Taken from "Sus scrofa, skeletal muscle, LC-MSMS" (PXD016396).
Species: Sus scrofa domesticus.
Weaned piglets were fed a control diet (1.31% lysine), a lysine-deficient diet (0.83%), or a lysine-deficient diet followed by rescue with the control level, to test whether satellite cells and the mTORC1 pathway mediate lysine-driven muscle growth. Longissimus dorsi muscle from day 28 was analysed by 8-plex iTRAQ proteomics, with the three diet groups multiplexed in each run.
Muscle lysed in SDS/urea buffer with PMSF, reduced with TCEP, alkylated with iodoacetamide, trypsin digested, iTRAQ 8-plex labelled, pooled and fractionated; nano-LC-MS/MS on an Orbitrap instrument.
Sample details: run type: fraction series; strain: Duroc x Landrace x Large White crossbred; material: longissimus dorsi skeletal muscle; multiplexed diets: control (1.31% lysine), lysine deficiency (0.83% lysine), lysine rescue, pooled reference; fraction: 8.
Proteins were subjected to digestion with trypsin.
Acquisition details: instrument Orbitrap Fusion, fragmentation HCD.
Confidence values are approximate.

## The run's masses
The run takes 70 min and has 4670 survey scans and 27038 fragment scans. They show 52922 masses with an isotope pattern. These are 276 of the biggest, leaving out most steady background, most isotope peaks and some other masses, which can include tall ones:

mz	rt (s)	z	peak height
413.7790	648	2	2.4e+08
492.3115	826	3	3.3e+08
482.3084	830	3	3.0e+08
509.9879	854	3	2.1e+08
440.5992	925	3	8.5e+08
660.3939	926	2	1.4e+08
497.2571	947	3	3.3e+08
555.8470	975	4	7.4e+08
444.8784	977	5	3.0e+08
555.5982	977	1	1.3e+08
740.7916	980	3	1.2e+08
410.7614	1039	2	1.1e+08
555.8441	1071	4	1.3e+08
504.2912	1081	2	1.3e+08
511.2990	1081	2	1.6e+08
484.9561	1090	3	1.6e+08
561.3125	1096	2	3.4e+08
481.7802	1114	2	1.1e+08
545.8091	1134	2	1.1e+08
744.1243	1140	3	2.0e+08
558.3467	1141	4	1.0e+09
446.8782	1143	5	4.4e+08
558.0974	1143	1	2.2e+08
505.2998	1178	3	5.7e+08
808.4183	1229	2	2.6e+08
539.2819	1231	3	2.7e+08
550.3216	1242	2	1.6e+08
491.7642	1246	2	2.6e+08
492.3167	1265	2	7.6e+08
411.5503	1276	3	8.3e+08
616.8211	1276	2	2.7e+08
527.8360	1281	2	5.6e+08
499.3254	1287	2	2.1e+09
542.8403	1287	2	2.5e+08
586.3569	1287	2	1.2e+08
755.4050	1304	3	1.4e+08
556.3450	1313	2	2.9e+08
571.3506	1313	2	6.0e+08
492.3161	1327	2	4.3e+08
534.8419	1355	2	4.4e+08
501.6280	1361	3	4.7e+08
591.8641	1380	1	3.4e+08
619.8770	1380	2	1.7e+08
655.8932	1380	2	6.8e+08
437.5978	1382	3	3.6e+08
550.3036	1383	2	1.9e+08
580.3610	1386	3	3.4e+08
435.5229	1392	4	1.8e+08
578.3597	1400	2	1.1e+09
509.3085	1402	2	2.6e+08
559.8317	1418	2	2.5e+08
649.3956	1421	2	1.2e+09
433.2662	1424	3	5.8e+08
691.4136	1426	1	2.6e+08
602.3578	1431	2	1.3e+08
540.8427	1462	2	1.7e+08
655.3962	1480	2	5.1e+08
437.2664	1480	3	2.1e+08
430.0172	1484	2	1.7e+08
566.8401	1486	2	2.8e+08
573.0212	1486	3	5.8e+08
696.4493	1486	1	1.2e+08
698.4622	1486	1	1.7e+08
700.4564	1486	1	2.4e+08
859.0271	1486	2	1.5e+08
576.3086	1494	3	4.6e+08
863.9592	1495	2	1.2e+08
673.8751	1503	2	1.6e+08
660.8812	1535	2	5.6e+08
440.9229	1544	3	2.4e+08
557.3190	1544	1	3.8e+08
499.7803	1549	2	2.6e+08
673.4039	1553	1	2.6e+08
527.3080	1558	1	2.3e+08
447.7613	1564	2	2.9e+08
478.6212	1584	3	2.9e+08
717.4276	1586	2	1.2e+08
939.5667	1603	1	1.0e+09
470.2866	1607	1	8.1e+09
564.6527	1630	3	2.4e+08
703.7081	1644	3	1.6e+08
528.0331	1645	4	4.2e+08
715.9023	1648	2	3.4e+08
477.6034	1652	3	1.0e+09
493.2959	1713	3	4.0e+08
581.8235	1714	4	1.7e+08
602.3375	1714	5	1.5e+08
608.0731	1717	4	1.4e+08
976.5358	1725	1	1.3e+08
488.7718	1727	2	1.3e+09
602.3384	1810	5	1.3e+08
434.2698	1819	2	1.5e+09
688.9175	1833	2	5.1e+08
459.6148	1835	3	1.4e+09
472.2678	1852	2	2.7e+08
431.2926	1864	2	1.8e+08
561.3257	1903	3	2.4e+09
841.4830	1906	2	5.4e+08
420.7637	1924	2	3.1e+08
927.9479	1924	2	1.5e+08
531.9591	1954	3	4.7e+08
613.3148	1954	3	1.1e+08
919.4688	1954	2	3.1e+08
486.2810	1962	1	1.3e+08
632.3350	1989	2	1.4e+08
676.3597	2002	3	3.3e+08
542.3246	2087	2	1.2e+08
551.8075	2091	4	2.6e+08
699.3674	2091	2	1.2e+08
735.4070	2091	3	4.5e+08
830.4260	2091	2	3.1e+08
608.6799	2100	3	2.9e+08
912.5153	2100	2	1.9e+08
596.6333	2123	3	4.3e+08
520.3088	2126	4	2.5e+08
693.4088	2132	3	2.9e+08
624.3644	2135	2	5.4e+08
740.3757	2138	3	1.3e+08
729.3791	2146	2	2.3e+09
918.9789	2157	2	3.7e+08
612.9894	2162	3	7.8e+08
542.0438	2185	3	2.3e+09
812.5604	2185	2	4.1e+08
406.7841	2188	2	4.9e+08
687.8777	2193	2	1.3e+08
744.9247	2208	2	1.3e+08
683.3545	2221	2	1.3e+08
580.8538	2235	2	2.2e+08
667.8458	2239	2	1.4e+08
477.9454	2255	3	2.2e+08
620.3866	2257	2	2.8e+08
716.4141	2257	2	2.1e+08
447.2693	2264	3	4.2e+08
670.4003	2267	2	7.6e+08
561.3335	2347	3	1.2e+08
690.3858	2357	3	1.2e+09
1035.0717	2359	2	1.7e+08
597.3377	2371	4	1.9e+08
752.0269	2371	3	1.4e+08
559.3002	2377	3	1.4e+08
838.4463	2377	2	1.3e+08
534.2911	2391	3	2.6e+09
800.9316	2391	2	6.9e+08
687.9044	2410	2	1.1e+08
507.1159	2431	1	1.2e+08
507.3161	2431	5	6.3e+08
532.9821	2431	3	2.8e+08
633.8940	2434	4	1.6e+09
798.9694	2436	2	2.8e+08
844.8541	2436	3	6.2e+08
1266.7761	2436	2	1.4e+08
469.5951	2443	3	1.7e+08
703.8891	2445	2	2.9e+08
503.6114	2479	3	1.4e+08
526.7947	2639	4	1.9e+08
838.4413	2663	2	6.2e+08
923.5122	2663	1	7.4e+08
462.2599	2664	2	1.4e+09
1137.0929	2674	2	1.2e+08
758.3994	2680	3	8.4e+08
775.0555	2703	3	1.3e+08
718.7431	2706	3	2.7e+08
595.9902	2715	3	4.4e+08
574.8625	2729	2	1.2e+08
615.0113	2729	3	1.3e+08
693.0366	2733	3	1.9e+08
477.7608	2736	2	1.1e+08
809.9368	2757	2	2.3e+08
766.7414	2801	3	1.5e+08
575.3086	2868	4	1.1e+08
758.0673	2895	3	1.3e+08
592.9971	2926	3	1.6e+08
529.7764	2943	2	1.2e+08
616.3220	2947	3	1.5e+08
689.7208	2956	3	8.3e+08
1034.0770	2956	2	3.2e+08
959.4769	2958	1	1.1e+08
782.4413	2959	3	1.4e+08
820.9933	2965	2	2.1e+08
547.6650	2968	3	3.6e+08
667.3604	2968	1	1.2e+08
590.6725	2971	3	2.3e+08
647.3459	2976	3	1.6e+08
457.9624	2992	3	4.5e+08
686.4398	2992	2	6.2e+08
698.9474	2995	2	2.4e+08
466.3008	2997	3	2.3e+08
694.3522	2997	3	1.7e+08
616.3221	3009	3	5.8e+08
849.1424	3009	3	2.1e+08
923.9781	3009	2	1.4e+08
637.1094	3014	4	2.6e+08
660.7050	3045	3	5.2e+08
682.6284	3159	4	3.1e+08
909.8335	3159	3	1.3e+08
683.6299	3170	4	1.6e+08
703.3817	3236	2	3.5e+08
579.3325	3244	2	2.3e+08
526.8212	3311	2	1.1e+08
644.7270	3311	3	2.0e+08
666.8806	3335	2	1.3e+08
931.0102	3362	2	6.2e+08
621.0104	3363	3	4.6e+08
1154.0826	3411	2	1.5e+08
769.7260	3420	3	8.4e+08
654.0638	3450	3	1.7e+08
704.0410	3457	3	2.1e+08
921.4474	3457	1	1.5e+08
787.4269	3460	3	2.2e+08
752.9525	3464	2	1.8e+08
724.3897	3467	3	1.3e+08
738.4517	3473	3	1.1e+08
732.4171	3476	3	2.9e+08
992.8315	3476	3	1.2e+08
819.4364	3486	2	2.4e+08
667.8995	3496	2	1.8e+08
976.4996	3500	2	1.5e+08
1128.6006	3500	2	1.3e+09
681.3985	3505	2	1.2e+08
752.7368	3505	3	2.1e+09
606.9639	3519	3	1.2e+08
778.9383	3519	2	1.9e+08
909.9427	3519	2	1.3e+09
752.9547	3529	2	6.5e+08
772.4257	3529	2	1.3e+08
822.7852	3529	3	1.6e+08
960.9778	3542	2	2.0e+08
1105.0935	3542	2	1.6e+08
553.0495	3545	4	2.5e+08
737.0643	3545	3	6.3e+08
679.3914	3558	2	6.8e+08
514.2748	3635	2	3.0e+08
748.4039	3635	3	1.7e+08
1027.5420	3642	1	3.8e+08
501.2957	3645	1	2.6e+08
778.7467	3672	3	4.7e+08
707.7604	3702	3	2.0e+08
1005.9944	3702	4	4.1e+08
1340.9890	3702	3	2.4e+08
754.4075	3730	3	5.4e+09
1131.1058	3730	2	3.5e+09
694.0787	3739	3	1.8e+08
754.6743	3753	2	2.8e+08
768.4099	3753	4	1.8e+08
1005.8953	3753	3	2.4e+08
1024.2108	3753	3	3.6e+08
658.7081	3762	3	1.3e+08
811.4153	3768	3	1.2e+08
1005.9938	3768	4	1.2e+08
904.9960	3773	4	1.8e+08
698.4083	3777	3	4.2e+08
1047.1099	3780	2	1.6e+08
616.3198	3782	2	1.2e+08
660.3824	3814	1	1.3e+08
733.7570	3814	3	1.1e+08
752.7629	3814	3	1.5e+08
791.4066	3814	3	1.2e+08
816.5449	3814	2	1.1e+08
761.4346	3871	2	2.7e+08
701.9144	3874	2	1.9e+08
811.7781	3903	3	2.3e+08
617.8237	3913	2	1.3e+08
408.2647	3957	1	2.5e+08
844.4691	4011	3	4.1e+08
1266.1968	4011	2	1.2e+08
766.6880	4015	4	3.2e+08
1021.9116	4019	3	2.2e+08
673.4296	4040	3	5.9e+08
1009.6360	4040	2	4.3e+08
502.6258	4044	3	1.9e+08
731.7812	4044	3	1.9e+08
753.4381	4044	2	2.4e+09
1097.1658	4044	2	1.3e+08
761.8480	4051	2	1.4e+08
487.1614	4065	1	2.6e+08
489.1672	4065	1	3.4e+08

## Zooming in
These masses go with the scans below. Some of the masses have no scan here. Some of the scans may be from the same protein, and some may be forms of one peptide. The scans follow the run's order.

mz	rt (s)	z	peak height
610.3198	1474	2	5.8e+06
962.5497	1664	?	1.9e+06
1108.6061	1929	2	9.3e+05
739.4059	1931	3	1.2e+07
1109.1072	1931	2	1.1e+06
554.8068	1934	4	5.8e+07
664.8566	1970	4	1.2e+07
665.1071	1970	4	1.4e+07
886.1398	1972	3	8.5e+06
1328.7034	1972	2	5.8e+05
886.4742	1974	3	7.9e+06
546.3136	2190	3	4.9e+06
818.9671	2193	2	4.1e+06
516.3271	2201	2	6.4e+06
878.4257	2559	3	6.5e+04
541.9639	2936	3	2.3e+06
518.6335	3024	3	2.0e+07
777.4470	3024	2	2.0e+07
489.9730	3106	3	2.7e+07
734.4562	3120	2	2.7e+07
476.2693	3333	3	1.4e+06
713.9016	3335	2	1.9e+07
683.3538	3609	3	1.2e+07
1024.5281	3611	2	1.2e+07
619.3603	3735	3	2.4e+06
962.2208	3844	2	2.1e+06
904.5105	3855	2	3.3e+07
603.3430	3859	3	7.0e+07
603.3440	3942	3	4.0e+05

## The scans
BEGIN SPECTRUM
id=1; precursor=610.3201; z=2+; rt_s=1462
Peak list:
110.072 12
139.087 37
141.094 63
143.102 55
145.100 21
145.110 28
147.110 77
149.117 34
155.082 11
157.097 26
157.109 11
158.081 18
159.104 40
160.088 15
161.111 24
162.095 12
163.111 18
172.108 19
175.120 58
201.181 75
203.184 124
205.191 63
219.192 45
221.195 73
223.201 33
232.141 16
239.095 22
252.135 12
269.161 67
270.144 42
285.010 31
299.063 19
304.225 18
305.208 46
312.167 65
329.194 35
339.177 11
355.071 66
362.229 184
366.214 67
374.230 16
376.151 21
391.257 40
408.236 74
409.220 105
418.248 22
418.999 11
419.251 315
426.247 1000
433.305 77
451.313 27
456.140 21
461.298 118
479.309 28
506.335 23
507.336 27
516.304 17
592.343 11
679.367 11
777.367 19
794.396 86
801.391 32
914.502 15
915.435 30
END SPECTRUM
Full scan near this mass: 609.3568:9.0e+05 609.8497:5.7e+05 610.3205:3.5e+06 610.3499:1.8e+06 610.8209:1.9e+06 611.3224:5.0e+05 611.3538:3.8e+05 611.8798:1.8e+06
Likeliest peptide: [iTRAQ8plex]-NPYDPPGR
How sure: very strong
From: Titin (A0A480SN35)
Interpreted peaks:
y4 426.25
b1 419.25
y4-NH3 409.22
b4 794.40
y4-H2O 408.24
y3-NH3 312.17
y1 175.12
a1 391.26
y3 329.19
y7 801.39
internal PYD 376.15
b4-NH3 777.37
b2 516.30
y2 232.14
internal PPG 252.14
b3 679.37
y1-H2O 157.11
internal PG 155.08

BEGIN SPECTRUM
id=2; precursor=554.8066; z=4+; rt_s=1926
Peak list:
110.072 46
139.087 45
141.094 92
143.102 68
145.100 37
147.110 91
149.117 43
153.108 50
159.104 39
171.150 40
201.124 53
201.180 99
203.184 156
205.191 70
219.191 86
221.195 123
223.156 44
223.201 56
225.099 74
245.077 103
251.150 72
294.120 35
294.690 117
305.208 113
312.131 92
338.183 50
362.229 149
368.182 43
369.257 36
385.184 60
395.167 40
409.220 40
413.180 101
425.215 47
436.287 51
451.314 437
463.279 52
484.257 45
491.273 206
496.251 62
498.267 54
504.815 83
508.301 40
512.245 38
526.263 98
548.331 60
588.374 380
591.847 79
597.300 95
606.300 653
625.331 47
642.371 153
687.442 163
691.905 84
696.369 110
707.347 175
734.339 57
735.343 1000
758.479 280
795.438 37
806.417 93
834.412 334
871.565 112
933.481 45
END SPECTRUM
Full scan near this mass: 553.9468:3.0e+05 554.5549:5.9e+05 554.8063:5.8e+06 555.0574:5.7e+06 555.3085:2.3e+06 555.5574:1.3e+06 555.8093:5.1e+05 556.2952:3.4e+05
Likeliest peptide: [iTRAQ8plex]-GEDEVVTSSHLAVHK[iTRAQ8plex]
How sure: very strong
From: Titin (A0A480SN35)
Interpreted peaks:
b4 735.34
b3 606.30
y1 451.31
y2 588.37
b5 834.41
y4 758.48
b2 491.27
a4 707.35
y3 687.44
y9(2+) 642.37
b1 362.23
y2(2+) 294.69
y5 871.57
internal ED 245.08
internal TSSH 413.18
a5 806.42
internal SSH 312.13
y10(2+) 691.91
y6(2+) 504.82
y8(2+) 591.85
internal SH 225.10
internal HL 251.15
y7(2+) 548.33
internal VT 201.12
a2 463.28
y5(2+) 436.29
internal SHL 338.18
internal SSHL 425.22
imm. H 110.07
b6 933.48
internal HL-CO 223.16
internal SHLA 409.22
internal SSH-H2O 294.12

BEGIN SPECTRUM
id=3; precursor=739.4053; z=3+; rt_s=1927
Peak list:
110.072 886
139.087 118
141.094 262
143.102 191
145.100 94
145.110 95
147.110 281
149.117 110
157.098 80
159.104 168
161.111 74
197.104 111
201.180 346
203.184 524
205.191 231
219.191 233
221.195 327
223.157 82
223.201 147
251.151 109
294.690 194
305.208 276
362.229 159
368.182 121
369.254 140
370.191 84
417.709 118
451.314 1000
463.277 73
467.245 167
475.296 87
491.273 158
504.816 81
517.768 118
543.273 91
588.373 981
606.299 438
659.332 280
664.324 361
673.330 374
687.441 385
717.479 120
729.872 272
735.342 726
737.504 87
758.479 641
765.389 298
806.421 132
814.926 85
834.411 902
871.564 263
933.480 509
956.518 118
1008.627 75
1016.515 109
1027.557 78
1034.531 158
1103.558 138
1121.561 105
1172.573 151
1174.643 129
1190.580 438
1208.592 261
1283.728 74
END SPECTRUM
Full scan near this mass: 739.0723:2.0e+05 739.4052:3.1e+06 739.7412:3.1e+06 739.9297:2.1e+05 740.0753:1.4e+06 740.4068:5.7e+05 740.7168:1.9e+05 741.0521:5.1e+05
Same neutral mass as scan 2, at another charge and at about the same time. The peaks in common include scan 2's b6, y1, y2, y2(2+), y3, y4, y5 and y6(2+).
Likeliest peptide: [iTRAQ8plex]-GEDEVVTSSHLAVHK[iTRAQ8plex]
How sure: very strong
From: Titin (A0A480SN35)
Interpreted peaks:
y1 451.31
y2 588.37
b5 834.41
imm. H 110.07
b4 735.34
y4 758.48
b6 933.48
b9-H2O 1190.58
b3 606.30
y3 687.44
b10(2+) 673.33
b10-H2O(2+) 664.32
b12(2+) 765.39
b11(2+) 729.87
y5 871.56
b9 1208.59
y2(2+) 294.69
b1 362.23
b2 491.27
b7 1034.53
b8-H2O 1103.56
a5 806.42
internal HL 251.15
b7-H2O 1016.52
b8 1121.56
b13(2+) 814.93
internal HL-CO 223.16
y6(2+) 504.82
y6 1008.63
y9 1283.73
a2 463.28

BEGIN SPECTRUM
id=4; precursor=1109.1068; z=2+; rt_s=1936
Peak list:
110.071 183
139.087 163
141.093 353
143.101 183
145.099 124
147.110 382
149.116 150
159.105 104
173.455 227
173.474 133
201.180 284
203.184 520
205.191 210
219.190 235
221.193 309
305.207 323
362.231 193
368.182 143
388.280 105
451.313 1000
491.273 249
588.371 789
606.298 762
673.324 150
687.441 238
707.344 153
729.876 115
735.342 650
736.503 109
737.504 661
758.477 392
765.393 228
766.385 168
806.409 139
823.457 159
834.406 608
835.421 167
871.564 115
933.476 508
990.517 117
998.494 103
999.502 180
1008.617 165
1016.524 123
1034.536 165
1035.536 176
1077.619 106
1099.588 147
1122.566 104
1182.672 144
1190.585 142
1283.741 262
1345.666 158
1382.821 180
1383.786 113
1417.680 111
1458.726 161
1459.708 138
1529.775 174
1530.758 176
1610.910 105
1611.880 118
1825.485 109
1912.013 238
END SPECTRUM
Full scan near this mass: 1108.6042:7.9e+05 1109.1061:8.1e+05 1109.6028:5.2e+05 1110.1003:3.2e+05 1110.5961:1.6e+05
Likeliest peptide: [iTRAQ8plex]-GEDEVVTSSHLAVHK[iTRAQ8plex] via the M+1 peak
How sure: very strong
From: Titin (A0A480SN35)
Interpreted peaks:
y1 451.31
y2 588.37
b3 606.30
b4 735.34
b5 834.41
b6 933.48
y4 758.48
y9 1283.74
b2 491.27
y3 687.44
b12(2+) 765.39
b1 362.23
imm. H 110.07
y10 1382.82
b7 isotope 1035.54
b12 1529.78
b7 1034.54
y6 1008.62
b11 1458.73
b10 1345.67
a4 707.34
b10(2+) 673.32
precursor-H2O(2+) 1099.59
y8 1182.67
b9-H2O 1190.59
a5 806.41
b7-H2O 1016.52
y5 871.56
b11(2+) 729.88
y7-H2O 1077.62
y12 1610.91

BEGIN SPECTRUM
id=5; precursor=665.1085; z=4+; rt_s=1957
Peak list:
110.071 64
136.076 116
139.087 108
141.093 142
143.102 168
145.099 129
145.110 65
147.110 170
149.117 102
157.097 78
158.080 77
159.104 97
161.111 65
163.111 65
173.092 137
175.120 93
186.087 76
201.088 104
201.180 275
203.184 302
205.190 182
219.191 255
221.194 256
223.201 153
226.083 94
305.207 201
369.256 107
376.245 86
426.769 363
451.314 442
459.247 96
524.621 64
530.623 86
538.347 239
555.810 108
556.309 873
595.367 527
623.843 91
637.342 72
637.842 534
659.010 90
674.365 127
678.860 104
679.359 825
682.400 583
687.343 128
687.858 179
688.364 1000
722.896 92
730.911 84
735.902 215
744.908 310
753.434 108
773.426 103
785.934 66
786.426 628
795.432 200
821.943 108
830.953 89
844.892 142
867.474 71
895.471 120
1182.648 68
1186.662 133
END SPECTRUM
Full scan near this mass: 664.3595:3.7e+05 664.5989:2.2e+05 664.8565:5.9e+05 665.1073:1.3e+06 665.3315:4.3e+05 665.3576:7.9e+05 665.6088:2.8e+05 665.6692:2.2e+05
Likeliest peptide: [iTRAQ8plex]-K[iTRAQ8plex]DSGDYTITAENASGSK[iTRAQ8plex] via the M+1 peak
How sure: very strong
From: Titin (A0A480SN35)
Interpreted peaks:
b7(2+) 688.36
b5(2+) 556.31
b7-H2O(2+) 679.36
b9-H2O(2+) 786.43
y4 682.40
b6(2+) 637.84
y3 595.37
y1 451.31
b2(2+) 426.77
b8(2+) 744.91
y2 538.35
b8-H2O(2+) 735.90
b9(2+) 795.43
internal TA 173.09
b11(2+) 895.47
imm. Y 136.08
b10-H2O(2+) 821.94
y5 753.43
b1(2+) 369.26
internal AE 201.09
b10(2+) 830.95
internal NA 186.09
y6 867.47

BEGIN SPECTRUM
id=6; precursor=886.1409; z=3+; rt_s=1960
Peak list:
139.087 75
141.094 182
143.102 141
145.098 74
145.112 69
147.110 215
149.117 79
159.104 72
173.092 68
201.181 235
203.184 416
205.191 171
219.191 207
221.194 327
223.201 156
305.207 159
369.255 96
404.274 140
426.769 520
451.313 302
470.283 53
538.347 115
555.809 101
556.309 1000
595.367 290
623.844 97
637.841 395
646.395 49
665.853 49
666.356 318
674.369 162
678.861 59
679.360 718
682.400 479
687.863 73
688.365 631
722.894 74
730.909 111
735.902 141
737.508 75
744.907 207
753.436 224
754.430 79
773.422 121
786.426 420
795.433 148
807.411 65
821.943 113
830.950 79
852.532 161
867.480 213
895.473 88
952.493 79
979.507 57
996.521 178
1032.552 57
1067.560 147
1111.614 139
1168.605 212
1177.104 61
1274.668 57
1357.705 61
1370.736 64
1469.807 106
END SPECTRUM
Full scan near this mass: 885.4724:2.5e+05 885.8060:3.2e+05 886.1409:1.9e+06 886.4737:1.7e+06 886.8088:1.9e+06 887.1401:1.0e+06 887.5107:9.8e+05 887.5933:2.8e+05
Likeliest peptide: [iTRAQ8plex]-K[iTRAQ8plex]DSGDYTITAENASGSK[iTRAQ8plex]
How sure: very strong
From: Titin (A0A480SN35)
Interpreted peaks:
b5(2+) 556.31
b7-H2O(2+) 679.36
b7(2+) 688.37
b2(2+) 426.77
y4 682.40
b9-H2O(2+) 786.43
b6(2+) 637.84
y1 451.31
y3 595.37
y5 753.44
y6 867.48
y9 1168.61
b8(2+) 744.91
y7 996.52
b2 852.53
b9(2+) 795.43
y8 1067.56
b8-H2O(2+) 735.90
b5 1111.61
y2 538.35
b10-H2O(2+) 821.94
b1(2+) 369.26
b11(2+) 895.47
b10(2+) 830.95
b12(2+) 952.49
b1 737.51
internal TA 173.09
b7-H2O 1357.71
b6 1274.67
b3(2+) 470.28

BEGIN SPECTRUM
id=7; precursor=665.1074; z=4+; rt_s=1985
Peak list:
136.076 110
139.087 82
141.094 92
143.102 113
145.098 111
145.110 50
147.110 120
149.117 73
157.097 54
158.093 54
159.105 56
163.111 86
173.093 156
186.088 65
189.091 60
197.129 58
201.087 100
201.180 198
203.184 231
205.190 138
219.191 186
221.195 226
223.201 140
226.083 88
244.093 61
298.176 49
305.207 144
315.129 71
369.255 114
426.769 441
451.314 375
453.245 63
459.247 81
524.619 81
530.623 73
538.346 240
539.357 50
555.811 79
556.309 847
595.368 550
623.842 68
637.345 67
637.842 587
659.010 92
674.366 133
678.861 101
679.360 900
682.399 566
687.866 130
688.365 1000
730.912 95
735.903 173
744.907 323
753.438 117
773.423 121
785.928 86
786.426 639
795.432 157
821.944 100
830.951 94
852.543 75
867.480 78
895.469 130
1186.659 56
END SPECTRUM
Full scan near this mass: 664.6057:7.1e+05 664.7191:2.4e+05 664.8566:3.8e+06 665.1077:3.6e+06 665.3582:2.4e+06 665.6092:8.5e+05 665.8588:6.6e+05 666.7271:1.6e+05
Likeliest peptide: [iTRAQ8plex]-K[iTRAQ8plex]DSGDYTITAENASGSK[iTRAQ8plex] via the M+1 peak
How sure: very strong
From: Titin (A0A480SN35)
Interpreted peaks:
b7(2+) 688.37
b7-H2O(2+) 679.36
b5(2+) 556.31
b9-H2O(2+) 786.43
b6(2+) 637.84
y4 682.40
y3 595.37
b2(2+) 426.77
y1 451.31
b8(2+) 744.91
y2 538.35
b8-H2O(2+) 735.90
b9(2+) 795.43
internal TA 173.09
b11(2+) 895.47
y5 753.44
b1(2+) 369.26
internal TA-CO 145.10
imm. Y 136.08
internal AE 201.09
b10-H2O(2+) 821.94
b10(2+) 830.95
internal EN-H2O 226.08
y6 867.48
b2 852.54
internal AEN 315.13
internal NA 186.09
internal EN 244.09
internal NA-CO 158.09

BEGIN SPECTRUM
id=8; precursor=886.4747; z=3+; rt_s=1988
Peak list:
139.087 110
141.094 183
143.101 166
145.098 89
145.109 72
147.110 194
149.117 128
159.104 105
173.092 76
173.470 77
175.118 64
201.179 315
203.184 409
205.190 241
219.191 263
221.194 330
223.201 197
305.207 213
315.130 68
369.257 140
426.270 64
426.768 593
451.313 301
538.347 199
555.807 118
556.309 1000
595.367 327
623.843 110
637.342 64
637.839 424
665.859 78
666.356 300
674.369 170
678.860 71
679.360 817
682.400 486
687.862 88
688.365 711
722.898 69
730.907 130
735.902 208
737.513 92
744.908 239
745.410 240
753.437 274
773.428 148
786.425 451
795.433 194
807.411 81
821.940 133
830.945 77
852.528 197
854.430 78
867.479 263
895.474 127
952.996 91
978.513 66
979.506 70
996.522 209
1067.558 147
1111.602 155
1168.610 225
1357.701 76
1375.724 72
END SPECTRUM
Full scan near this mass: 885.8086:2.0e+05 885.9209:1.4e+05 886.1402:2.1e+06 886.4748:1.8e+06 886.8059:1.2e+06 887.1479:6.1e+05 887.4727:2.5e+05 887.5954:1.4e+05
Likeliest peptide: [iTRAQ8plex]-K[iTRAQ8plex]DSGDYTITAENASGSK[iTRAQ8plex] via the M+1 peak
How sure: very strong
From: Titin (A0A480SN35)
Interpreted peaks:
b5(2+) 556.31
b7-H2O(2+) 679.36
b7(2+) 688.37
b2(2+) 426.77
y4 682.40
b9-H2O(2+) 786.43
b6(2+) 637.84
y3 595.37
y1 451.31
y5 753.44
y6 867.48
b8(2+) isotope 745.41
b8(2+) 744.91
y9 1168.61
y7 996.52
b8-H2O(2+) 735.90
y2 538.35
b2 852.53
b9(2+) 795.43
b5 1111.60
y8 1067.56
b1(2+) 369.26
b10-H2O(2+) 821.94
b11(2+) 895.47
b1 737.51
b10(2+) 830.95
internal TA 173.09
b7-H2O 1357.70
b7 1375.72
y7-NH3 979.51
internal AEN 315.13
y7-H2O 978.51

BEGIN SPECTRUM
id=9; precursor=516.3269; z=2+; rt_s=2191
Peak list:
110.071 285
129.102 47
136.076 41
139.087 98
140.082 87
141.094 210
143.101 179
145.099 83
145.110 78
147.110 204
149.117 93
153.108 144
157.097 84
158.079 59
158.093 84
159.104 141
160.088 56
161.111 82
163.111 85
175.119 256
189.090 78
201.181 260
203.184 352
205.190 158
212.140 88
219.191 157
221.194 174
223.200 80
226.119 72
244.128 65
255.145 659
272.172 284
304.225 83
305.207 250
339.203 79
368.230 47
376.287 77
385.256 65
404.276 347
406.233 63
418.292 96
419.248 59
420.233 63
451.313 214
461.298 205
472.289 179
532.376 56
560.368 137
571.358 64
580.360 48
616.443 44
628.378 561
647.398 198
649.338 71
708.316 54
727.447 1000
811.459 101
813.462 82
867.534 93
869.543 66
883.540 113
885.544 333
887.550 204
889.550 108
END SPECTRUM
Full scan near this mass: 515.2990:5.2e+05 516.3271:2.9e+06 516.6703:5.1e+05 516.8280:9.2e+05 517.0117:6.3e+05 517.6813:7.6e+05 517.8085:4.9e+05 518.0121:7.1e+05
Likeliest peptide: [iTRAQ8plex]-VGVSLPR
How sure: very strong
From: Titin (A0A480SN35)
Interpreted peaks:
y2-NH3 255.15
y6 628.38
b1 404.28
y2 272.17
y1 175.12
b2 461.30
b4 647.40
y4 472.29
b3 560.37
y1-NH3 158.09
a1 376.29
internal GVS-H2O 226.12
internal GVS 244.13
y3 385.26
y5 571.36
a3 532.38
y3-NH3 368.23

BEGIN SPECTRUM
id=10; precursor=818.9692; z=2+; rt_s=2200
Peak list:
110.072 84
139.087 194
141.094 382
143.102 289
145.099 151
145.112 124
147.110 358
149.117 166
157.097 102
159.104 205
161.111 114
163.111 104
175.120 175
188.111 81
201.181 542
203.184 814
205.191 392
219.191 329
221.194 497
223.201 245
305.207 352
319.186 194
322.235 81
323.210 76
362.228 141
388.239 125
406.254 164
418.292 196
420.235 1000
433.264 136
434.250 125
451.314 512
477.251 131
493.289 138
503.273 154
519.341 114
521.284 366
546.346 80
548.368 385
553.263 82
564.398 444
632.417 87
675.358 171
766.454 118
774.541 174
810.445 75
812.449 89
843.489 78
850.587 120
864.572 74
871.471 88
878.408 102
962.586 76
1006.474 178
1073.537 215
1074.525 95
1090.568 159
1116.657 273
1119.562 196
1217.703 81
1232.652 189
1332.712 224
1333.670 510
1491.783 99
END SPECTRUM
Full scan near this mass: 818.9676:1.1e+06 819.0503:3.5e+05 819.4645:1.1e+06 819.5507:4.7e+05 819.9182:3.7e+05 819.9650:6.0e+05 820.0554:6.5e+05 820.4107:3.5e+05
Likeliest peptide: [iTRAQ8plex]-DTPGPVSDLK[iTRAQ8plex]
How sure: very strong
From: Titin (A0A480SN35)
Interpreted peaks:
b1 420.24
y1 451.31
y2 564.40
b2 521.28
y8 1116.66
b8 1073.54
b4 675.36
b2-H2O 503.27
a2 493.29
y5(2+) 433.26
y4 766.45
b6 871.47
y9 1217.70
y6 962.59
precursor-NH3(2+) 810.45

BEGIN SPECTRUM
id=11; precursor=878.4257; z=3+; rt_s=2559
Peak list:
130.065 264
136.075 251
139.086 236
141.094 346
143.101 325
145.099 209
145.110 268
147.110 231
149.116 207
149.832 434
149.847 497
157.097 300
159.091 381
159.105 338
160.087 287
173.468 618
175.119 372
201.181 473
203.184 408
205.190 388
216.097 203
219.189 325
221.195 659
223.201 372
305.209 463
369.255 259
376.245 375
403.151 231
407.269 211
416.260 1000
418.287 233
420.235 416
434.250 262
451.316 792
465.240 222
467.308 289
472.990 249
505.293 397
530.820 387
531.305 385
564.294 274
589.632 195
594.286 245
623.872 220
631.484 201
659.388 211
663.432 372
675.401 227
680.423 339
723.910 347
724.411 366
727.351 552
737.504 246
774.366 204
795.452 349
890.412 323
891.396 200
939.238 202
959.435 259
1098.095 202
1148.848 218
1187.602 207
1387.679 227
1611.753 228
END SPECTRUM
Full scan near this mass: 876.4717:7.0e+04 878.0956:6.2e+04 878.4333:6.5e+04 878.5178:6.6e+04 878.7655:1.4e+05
Likeliest peptide: [iTRAQ8plex]-DSGYYSLTAEN[Deamidated]SSGTDTQK[iTRAQ8plex]
How sure: weak
Close rivals: [iTRAQ8plex]-DSGYYSLTAENSSGTDTQK[iTRAQ8plex] via the M+1 peak - very weak
A deamidated peptide is hard to tell from a heavier isotope of the unmodified one.
From: Titin (A0A480SN35)
Interpreted peaks, assuming the first:
y1 451.32
b4 727.35
cleaved tag 305.21
b1 420.24
y4 795.45
y3 680.42
b5 890.41
b3 564.29
b6-H2O 959.44
imm. Y 136.08

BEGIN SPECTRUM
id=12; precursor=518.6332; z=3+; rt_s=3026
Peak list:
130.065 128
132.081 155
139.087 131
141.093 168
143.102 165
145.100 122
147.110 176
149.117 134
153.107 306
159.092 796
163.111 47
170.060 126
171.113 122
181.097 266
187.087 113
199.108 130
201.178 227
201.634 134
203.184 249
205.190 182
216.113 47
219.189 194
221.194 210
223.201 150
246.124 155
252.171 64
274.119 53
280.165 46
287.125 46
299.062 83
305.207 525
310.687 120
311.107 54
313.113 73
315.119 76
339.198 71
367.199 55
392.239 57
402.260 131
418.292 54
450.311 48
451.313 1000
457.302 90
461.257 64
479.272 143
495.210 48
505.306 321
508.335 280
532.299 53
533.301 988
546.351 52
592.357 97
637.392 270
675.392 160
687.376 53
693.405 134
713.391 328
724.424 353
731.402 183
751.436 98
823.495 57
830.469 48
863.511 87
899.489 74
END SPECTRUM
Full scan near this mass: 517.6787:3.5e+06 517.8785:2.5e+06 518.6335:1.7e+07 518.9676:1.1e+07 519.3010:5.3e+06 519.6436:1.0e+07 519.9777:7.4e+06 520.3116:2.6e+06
Likeliest peptide: [iTRAQ8plex]-PMPTVSWK[iTRAQ8plex]
How sure: very strong
From: Titin (A0A480SN35)
Interpreted peaks:
y1 451.31
b2 533.30
imm. W 159.09
y3 724.42
b4-H2O 713.39
a2 505.31
y2 637.39
internal PT-H2O 181.10
b4 731.40
internal SW-CO 246.12
b1 402.26
internal PT 199.11
internal PT-CO 171.11
y2-NH3(2+) 310.69
b6-H2O 899.49
y4 823.50
internal SW 274.12
b5 830.47

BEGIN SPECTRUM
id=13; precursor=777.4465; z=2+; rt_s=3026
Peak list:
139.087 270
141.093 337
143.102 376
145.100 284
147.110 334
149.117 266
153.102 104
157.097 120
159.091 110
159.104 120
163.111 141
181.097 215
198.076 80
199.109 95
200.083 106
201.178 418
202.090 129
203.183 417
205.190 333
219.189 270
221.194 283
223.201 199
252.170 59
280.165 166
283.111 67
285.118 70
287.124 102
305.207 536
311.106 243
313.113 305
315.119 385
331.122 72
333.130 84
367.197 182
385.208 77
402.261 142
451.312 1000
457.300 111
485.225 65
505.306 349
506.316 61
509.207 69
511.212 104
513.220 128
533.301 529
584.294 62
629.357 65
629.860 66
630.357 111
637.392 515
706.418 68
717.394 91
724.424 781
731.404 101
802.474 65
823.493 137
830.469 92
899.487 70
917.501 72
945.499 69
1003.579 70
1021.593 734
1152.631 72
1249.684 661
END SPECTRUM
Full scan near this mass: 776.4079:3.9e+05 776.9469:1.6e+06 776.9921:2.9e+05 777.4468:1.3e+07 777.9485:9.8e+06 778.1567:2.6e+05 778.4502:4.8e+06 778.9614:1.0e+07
Same neutral mass as scan 12, in a different charge state and at about the same time. Shared peaks include that scan's b1, b2, b4, b5, y1, y2, y3 and y4.
Likeliest peptide: [iTRAQ8plex]-PMPTVSWK[iTRAQ8plex]
How sure: very strong
From: Titin (A0A480SN35)
Interpreted peaks:
y1 451.31
y3 724.42
y6 1021.59
b2 533.30
y2 637.39
a2 505.31
b1 402.26
y4 823.49
b3 630.36
imm. W 159.09
b4 731.40
b5 830.47
internal PTVS 385.21
b6 917.50
y7 1152.63
b6-H2O 899.49
y6-H2O 1003.58
y3-H2O 706.42
a5 802.47

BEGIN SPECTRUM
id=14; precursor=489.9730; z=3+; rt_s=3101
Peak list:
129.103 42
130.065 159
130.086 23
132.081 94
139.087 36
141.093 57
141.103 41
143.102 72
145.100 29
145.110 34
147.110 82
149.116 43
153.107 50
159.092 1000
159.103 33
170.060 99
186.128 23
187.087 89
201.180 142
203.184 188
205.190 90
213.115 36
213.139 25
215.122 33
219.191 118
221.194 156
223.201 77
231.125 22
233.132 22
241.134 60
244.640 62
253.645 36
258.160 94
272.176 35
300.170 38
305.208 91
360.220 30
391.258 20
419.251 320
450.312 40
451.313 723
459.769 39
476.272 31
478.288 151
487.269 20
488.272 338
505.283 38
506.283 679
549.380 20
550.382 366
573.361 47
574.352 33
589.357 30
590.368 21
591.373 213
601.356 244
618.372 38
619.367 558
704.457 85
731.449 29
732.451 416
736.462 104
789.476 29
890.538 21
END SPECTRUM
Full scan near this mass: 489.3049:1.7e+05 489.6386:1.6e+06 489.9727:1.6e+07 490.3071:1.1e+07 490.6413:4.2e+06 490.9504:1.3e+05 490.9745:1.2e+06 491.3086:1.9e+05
Likeliest peptide: [iTRAQ8plex]-NSLLWVK[iTRAQ8plex]
How sure: very strong
From: Titin (A0A480SN35)
Interpreted peaks:
imm. W 159.09
y1 451.31
b2 506.28
b3 619.37
b4 732.45
y2 550.38
b2-H2O 488.27
b1 419.25
b3-H2O 601.36
a3 591.37
a2 478.29
y3 736.46
cleaved tag 305.21
a4 704.46
internal LW 300.17
y3-NH3(2+) 360.22
a1 391.26

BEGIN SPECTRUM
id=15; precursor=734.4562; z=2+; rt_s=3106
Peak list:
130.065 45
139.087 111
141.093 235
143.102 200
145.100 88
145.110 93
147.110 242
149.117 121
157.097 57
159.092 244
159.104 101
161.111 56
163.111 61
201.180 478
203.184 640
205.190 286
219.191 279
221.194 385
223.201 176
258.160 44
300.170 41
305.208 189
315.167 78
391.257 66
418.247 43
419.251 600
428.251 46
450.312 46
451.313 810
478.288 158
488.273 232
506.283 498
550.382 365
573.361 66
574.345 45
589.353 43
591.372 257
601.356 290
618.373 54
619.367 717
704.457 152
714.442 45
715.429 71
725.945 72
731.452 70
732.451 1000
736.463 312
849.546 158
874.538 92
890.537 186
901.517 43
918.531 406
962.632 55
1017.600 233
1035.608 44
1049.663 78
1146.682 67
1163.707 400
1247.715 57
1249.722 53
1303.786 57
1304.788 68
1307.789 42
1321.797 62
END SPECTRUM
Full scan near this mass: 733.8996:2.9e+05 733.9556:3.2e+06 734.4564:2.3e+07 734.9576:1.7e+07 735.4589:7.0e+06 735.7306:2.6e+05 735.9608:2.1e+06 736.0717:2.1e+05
Same neutral mass as scan 14, at another charge and at about the same time. Shared peaks include scan 14's b1, b2, b3, b4, y1, y2 and y3.
Likeliest peptide: [iTRAQ8plex]-NSLLWVK[iTRAQ8plex]
How sure: very strong
From: Titin (A0A480SN35)
Interpreted peaks:
b4 732.45
y1 451.31
b3 619.37
b1 419.25
b2 506.28
b5 918.53
y2 550.38
y3 736.46
b3-H2O 601.36
a3 591.37
imm. W 159.09
b6 1017.60
b2-H2O 488.27
a5 890.54
y4 849.55
a2 478.29
a4 704.46
y6 1049.66
precursor-NH3(2+) 725.95
b4-NH3 715.43
a1 391.26
y5 962.63
b4-H2O 714.44
b5-NH3 901.52
internal LW 300.17

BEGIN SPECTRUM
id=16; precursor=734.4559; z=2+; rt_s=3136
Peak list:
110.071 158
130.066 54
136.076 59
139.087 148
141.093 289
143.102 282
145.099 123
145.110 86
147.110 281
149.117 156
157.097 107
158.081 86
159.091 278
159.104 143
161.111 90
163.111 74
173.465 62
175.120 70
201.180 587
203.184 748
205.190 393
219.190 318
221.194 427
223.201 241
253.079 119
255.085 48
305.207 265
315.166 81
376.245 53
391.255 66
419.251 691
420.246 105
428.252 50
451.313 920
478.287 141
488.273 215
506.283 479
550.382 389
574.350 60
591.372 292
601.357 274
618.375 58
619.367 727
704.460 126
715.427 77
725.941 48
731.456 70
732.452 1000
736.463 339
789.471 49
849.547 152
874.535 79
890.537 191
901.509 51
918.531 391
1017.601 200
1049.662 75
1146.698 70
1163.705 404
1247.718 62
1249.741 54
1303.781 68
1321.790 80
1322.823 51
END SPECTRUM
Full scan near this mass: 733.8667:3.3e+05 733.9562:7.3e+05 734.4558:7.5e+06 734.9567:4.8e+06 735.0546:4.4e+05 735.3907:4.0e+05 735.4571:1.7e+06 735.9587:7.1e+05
Same neutral mass as scan 14, in a different charge state. Shared peaks include scan 14's b1, b2, b3, b4, y1, y2 and y3.
Likeliest peptide: [iTRAQ8plex]-NSLLWVK[iTRAQ8plex]
How sure: very strong
From: Titin (A0A480SN35)
Interpreted peaks:
b4 732.45
y1 451.31
b3 619.37
b1 419.25
b2 506.28
b5 918.53
y2 550.38
y3 736.46
a3 591.37
imm. W 159.09
b3-H2O 601.36
b2-H2O 488.27
b6 1017.60
a5 890.54
y4 849.55
a2 478.29
a4 704.46
b4-NH3 715.43
y6 1049.66
a1 391.26
b5-NH3 901.51
precursor-NH3(2+) 725.94

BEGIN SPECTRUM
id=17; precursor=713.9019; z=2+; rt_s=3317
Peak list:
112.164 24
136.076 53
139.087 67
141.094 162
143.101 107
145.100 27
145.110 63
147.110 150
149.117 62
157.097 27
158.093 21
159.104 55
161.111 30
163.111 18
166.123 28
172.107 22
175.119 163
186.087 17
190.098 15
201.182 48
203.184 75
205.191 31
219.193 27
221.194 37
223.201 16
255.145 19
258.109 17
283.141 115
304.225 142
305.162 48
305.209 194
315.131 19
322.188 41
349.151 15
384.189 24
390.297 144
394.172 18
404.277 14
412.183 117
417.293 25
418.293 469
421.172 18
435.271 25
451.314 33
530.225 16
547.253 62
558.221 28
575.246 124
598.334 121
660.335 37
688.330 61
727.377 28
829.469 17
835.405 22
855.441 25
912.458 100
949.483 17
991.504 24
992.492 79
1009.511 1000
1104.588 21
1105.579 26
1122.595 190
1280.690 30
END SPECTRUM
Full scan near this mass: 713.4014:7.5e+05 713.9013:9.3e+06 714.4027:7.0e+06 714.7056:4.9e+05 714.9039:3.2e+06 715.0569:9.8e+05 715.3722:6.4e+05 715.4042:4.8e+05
Likeliest peptide: [iTRAQ8plex]-IPGQEYIFR
How sure: very strong
From: Titin (A0A480SN35)
Interpreted peaks:
y8 1009.51
b1 418.29
y1 175.12
a1 390.30
internal PGQEY 575.25
y4 598.33
internal PGQE 412.18
internal PGQ 283.14
y7 912.46
y8-NH3 992.49
internal PGQEYI 688.33
imm. Y 136.08
y2-NH3 305.16
y2 322.19
y5 727.38
y3 435.27
y6 855.44
y8-H2O 991.50
y1-NH3 158.09
internal GQE 315.13
internal QEY 421.17
internal GQ 186.09
internal QE 258.11
b5 829.47

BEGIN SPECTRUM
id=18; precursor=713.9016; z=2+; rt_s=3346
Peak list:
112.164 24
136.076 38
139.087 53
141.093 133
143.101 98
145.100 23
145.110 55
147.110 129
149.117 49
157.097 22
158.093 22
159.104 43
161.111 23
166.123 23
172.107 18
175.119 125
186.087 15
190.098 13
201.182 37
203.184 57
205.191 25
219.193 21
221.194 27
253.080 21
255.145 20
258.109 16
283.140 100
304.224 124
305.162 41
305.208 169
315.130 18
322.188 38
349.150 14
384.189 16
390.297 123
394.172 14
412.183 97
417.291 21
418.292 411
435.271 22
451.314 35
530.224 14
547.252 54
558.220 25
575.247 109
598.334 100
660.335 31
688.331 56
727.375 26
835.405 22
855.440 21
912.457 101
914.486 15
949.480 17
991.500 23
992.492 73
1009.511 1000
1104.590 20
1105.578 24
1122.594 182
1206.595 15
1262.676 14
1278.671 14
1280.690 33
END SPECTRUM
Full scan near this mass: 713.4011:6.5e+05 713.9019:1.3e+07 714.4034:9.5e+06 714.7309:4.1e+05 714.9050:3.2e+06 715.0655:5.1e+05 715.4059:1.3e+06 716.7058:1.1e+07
Same precursor as scan 17 and at about the same time. Shared peaks include that scan's y1, y2, y3, y4, y5, y6, y7 and y8.
Likeliest peptide: [iTRAQ8plex]-IPGQEYIFR
How sure: very strong
From: Titin (A0A480SN35)
Interpreted peaks:
y8 1009.51
b1 418.29
y1 175.12
a1 390.30
internal PGQEY 575.25
y7 912.46
internal PGQ 283.14
y4 598.33
internal PGQE 412.18
y8-NH3 992.49
internal PGQEYI 688.33
y2-NH3 305.16
imm. Y 136.08
y2 322.19
y5 727.38
y8-H2O 991.50
y3 435.27
y1-NH3 158.09
y6 855.44
internal GQE 315.13
internal QE 258.11
internal GQ 186.09

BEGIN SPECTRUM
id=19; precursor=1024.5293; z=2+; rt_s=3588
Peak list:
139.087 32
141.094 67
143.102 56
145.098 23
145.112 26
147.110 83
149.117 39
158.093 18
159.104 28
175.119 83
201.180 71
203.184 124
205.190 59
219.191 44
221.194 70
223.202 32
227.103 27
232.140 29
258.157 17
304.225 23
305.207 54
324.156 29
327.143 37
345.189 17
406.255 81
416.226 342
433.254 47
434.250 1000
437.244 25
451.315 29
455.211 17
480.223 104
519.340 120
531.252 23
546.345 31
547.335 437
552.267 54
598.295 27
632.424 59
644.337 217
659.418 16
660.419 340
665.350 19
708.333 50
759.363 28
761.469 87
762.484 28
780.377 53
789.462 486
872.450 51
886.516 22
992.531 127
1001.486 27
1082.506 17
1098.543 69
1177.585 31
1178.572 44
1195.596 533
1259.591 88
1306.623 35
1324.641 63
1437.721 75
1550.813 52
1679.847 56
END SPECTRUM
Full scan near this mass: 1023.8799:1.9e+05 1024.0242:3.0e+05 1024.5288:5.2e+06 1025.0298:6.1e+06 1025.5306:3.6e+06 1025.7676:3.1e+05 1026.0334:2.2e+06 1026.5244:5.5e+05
Likeliest peptide: [iTRAQ8plex]-EILEPPEIDLDASM[Oxidation]R
How sure: very strong
From: Titin (A0A480SN35)
Interpreted peaks:
b1 434.25
y11-CH4SO 1195.60
b4 789.46
b2 547.34
y4-CH4SO 416.23
b3 660.42
y6-CH4SO 644.34
precursor-CH4SO(2+) 992.53
a2 519.34
y4 480.22
y11 1259.59
a4 761.47
y1 175.12
a1 406.26
y13-CH4SO 1437.72
y10-CH4SO 1098.54
y12-CH4SO 1324.64
a3 632.42
internal PPEID 552.27
b11-H2O 1550.81
y8-CH4SO 872.45
y6 708.33
internal EPP 324.16
y7-CH4SO 759.36
y9-CH4SO 1001.49
internal EP 227.10
y5-CH4SO 531.25
b5 886.52
internal PPEIDL 665.35
y1-NH3 158.09
y2-CH4SO 258.16
y3-CH4SO 345.19
internal PEID 455.21

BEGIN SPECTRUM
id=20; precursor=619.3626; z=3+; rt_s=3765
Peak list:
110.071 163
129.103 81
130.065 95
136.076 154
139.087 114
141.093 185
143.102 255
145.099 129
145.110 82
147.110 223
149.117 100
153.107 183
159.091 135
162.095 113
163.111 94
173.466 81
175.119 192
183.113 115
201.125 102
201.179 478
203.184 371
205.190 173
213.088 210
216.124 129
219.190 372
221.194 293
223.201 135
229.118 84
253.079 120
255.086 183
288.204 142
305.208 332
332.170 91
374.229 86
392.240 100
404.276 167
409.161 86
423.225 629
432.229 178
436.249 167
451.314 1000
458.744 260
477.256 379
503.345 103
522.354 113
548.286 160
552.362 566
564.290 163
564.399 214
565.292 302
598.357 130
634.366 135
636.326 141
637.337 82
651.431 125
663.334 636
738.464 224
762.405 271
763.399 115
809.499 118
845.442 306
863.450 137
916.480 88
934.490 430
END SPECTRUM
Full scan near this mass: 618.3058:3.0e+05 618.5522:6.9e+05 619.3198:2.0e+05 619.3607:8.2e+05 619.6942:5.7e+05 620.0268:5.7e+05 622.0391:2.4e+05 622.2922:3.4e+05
Likeliest peptide: [iTRAQ8plex]-GDWVTALASVTK[iTRAQ8plex]
How sure: very strong
From: Titin (A0A480SN35)
Interpreted peaks:
y1 451.31
b3 663.33
y2 552.36
b6 934.49
b2 477.26
b5-H2O 845.44
b4 762.41
y4 738.46
b5 863.45
imm. W 159.09
y3 651.43
y5 809.50
b6-H2O 916.48

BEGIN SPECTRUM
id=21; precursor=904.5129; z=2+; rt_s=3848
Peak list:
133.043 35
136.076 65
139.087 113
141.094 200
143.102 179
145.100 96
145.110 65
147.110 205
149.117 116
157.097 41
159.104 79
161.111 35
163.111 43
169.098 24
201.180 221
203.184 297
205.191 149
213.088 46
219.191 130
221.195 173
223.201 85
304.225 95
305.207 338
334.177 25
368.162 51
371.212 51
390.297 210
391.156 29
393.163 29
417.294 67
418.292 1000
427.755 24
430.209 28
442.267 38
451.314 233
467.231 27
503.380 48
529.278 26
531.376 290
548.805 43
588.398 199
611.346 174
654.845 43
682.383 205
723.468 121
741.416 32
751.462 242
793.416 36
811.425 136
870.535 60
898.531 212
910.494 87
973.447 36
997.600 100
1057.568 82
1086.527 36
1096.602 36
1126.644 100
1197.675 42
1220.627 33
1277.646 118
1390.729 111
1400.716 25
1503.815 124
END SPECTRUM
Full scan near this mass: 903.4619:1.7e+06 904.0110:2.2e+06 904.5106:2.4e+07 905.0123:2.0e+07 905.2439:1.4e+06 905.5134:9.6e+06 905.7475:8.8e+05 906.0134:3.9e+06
Likeliest peptide: [iTRAQ8plex]-IIGYFVEAC[Carbamidomethyl]K[iTRAQ8plex]
How sure: very strong
From: Titin (A0A480SN35)
Interpreted peaks:
b1 418.29
b2 531.38
b4 751.46
y1 451.31
b5 898.53
a1 390.30
y3 682.38
b3 588.40
y2 611.35
y4 811.43
a4 723.47
y8 1277.65
y9 1390.73
b7 1126.64
b6 997.60
y5 910.49
y6 1057.57
imm. Y 136.08
a5 870.54
internal GYF 368.16
a2 503.38
b8 1197.68
y4-H2O 793.42
imm. C(cam) 133.04
y7 1220.63
y6(2+) 529.28
internal IGY 334.18

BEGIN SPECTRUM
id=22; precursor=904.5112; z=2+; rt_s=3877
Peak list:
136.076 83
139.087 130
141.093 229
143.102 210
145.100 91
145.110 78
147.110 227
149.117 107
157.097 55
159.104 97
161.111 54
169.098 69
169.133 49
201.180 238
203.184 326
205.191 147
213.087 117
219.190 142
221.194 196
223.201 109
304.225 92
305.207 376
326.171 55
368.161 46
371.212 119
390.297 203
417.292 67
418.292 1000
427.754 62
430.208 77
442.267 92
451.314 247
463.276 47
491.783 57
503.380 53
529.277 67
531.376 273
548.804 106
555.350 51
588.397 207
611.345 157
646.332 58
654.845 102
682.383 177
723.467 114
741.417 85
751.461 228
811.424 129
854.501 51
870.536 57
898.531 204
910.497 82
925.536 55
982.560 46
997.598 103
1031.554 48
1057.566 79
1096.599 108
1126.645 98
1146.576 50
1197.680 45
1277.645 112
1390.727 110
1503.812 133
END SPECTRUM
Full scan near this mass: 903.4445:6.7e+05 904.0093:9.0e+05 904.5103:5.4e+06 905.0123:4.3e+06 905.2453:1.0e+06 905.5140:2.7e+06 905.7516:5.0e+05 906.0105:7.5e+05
Same precursor as scan 21 and at about the same time. Shared peaks include that scan's y2, y3, y4, y5, y6, y6(2+), y8 and y9.
Likeliest peptide: [iTRAQ8plex]-IIGYFVEAC[Carbamidomethyl]K[iTRAQ8plex]
How sure: very strong
From: Titin (A0A480SN35)
Interpreted peaks:
b1 418.29
b2 531.38
y1 451.31
b4 751.46
b3 588.40
b5 898.53
a1 390.30
y3 682.38
y2 611.35
y4 811.42
a4 723.47
y8 1277.65
y9 1390.73
b6 997.60
b7 1126.65
imm. Y 136.08
y5 910.50
y6 1057.57
y6(2+) 529.28
a5 870.54
a2 503.38
internal GYF 368.16
b8 1197.68

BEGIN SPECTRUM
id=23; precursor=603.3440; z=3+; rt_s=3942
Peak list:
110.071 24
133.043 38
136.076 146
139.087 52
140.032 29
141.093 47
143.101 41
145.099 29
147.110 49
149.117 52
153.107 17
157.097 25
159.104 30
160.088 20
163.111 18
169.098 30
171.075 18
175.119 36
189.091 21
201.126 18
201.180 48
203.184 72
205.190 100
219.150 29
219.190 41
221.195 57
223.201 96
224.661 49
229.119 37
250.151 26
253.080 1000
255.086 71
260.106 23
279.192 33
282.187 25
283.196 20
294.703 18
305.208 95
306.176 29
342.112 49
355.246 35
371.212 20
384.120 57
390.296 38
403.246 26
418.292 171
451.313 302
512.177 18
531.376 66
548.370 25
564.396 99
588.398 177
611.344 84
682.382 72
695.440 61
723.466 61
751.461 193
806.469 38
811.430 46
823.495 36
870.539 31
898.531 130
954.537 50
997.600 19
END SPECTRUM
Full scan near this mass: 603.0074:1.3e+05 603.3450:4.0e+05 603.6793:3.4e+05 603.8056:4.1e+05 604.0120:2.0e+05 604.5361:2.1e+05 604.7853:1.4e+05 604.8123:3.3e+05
Same neutral mass as scan 21, at another charge, but 2 min later. The peaks in common include that scan's b3, b4, b5, b6, y1, y2, y3 and y4.
Likeliest peptide: [iTRAQ8plex]-IIGYFVEAC[Carbamidomethyl]K[iTRAQ8plex]
How sure: very strong
From: Titin (A0A480SN35)
Interpreted peaks:
y1 451.31
b4 751.46
b3 588.40
b1 418.29
imm. Y 136.08
b5 898.53
cleaved tag 305.21
y2 611.34
y3 682.38
b2 531.38
a4 723.47
y4 811.43
imm. C(cam) 133.04
a1 390.30
y2(2+) 306.18
b6 997.60

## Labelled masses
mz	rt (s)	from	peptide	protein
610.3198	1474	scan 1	[iTRAQ8plex]-NPYDPPGR	Titin (A0A480SN35)
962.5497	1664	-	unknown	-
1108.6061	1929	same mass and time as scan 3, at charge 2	[iTRAQ8plex]-GEDEVVTSSHLAVHK[iTRAQ8plex]	Titin (A0A480SN35)
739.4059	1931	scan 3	[iTRAQ8plex]-GEDEVVTSSHLAVHK[iTRAQ8plex]	Titin (A0A480SN35)
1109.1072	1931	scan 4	[iTRAQ8plex]-GEDEVVTSSHLAVHK[iTRAQ8plex] via the M+1 peak	Titin (A0A480SN35)
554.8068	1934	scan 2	[iTRAQ8plex]-GEDEVVTSSHLAVHK[iTRAQ8plex]	Titin (A0A480SN35)
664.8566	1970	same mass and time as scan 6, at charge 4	[iTRAQ8plex]-K[iTRAQ8plex]DSGDYTITAENASGSK[iTRAQ8plex]	Titin (A0A480SN35)
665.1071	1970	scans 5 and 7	[iTRAQ8plex]-K[iTRAQ8plex]DSGDYTITAENASGSK[iTRAQ8plex] via the M+1 peak	Titin (A0A480SN35)
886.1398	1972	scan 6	[iTRAQ8plex]-K[iTRAQ8plex]DSGDYTITAENASGSK[iTRAQ8plex]	Titin (A0A480SN35)
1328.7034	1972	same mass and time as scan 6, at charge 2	[iTRAQ8plex]-K[iTRAQ8plex]DSGDYTITAENASGSK[iTRAQ8plex]	Titin (A0A480SN35)
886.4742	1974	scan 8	[iTRAQ8plex]-K[iTRAQ8plex]DSGDYTITAENASGSK[iTRAQ8plex] via the M+1 peak	Titin (A0A480SN35)
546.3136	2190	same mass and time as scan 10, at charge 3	[iTRAQ8plex]-DTPGPVSDLK[iTRAQ8plex]	Titin (A0A480SN35)
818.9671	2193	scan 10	[iTRAQ8plex]-DTPGPVSDLK[iTRAQ8plex]	Titin (A0A480SN35)
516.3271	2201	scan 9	[iTRAQ8plex]-VGVSLPR	Titin (A0A480SN35)
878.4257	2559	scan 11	[iTRAQ8plex]-DSGYYSLTAEN[Deamidated]SSGTDTQK[iTRAQ8plex] (uncertain)	Titin (A0A480SN35)
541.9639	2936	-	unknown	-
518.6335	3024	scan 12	[iTRAQ8plex]-PMPTVSWK[iTRAQ8plex]	Titin (A0A480SN35)
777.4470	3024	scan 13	[iTRAQ8plex]-PMPTVSWK[iTRAQ8plex]	Titin (A0A480SN35)
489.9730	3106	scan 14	[iTRAQ8plex]-NSLLWVK[iTRAQ8plex]	Titin (A0A480SN35)
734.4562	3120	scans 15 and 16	[iTRAQ8plex]-NSLLWVK[iTRAQ8plex]	Titin (A0A480SN35)
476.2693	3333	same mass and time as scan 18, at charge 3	[iTRAQ8plex]-IPGQEYIFR	Titin (A0A480SN35)
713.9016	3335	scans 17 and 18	[iTRAQ8plex]-IPGQEYIFR	Titin (A0A480SN35)
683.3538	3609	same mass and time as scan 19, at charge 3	[iTRAQ8plex]-EILEPPEIDLDASM[Oxidation]R	Titin (A0A480SN35)
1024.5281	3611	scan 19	[iTRAQ8plex]-EILEPPEIDLDASM[Oxidation]R	Titin (A0A480SN35)
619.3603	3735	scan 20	[iTRAQ8plex]-GDWVTALASVTK[iTRAQ8plex]	Titin (A0A480SN35)
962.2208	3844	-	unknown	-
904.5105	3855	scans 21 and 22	[iTRAQ8plex]-IIGYFVEAC[Carbamidomethyl]K[iTRAQ8plex]	Titin (A0A480SN35)
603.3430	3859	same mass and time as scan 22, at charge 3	[iTRAQ8plex]-IIGYFVEAC[Carbamidomethyl]K[iTRAQ8plex]	Titin (A0A480SN35)
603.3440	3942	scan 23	[iTRAQ8plex]-IIGYFVEAC[Carbamidomethyl]K[iTRAQ8plex]	Titin (A0A480SN35)

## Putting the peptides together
- Scans 1, 2, 3, 4, 5, 6, 7, 8, 9, 10, 11, 12, 13, 14, 15, 16, 17, 18, 19, 20, 21, 22 and 23: 12 peptides of Titin (A0A480SN35). These scans cover residues 13374-13388, 13472-13481, 13654-13660, 13710-13724, 13740-13758, 13812-13823, 13832-13840, 13909-13915, 13996-14005, 14098-14105, 14136-14152 and 14258-14265 of its 28113 residues.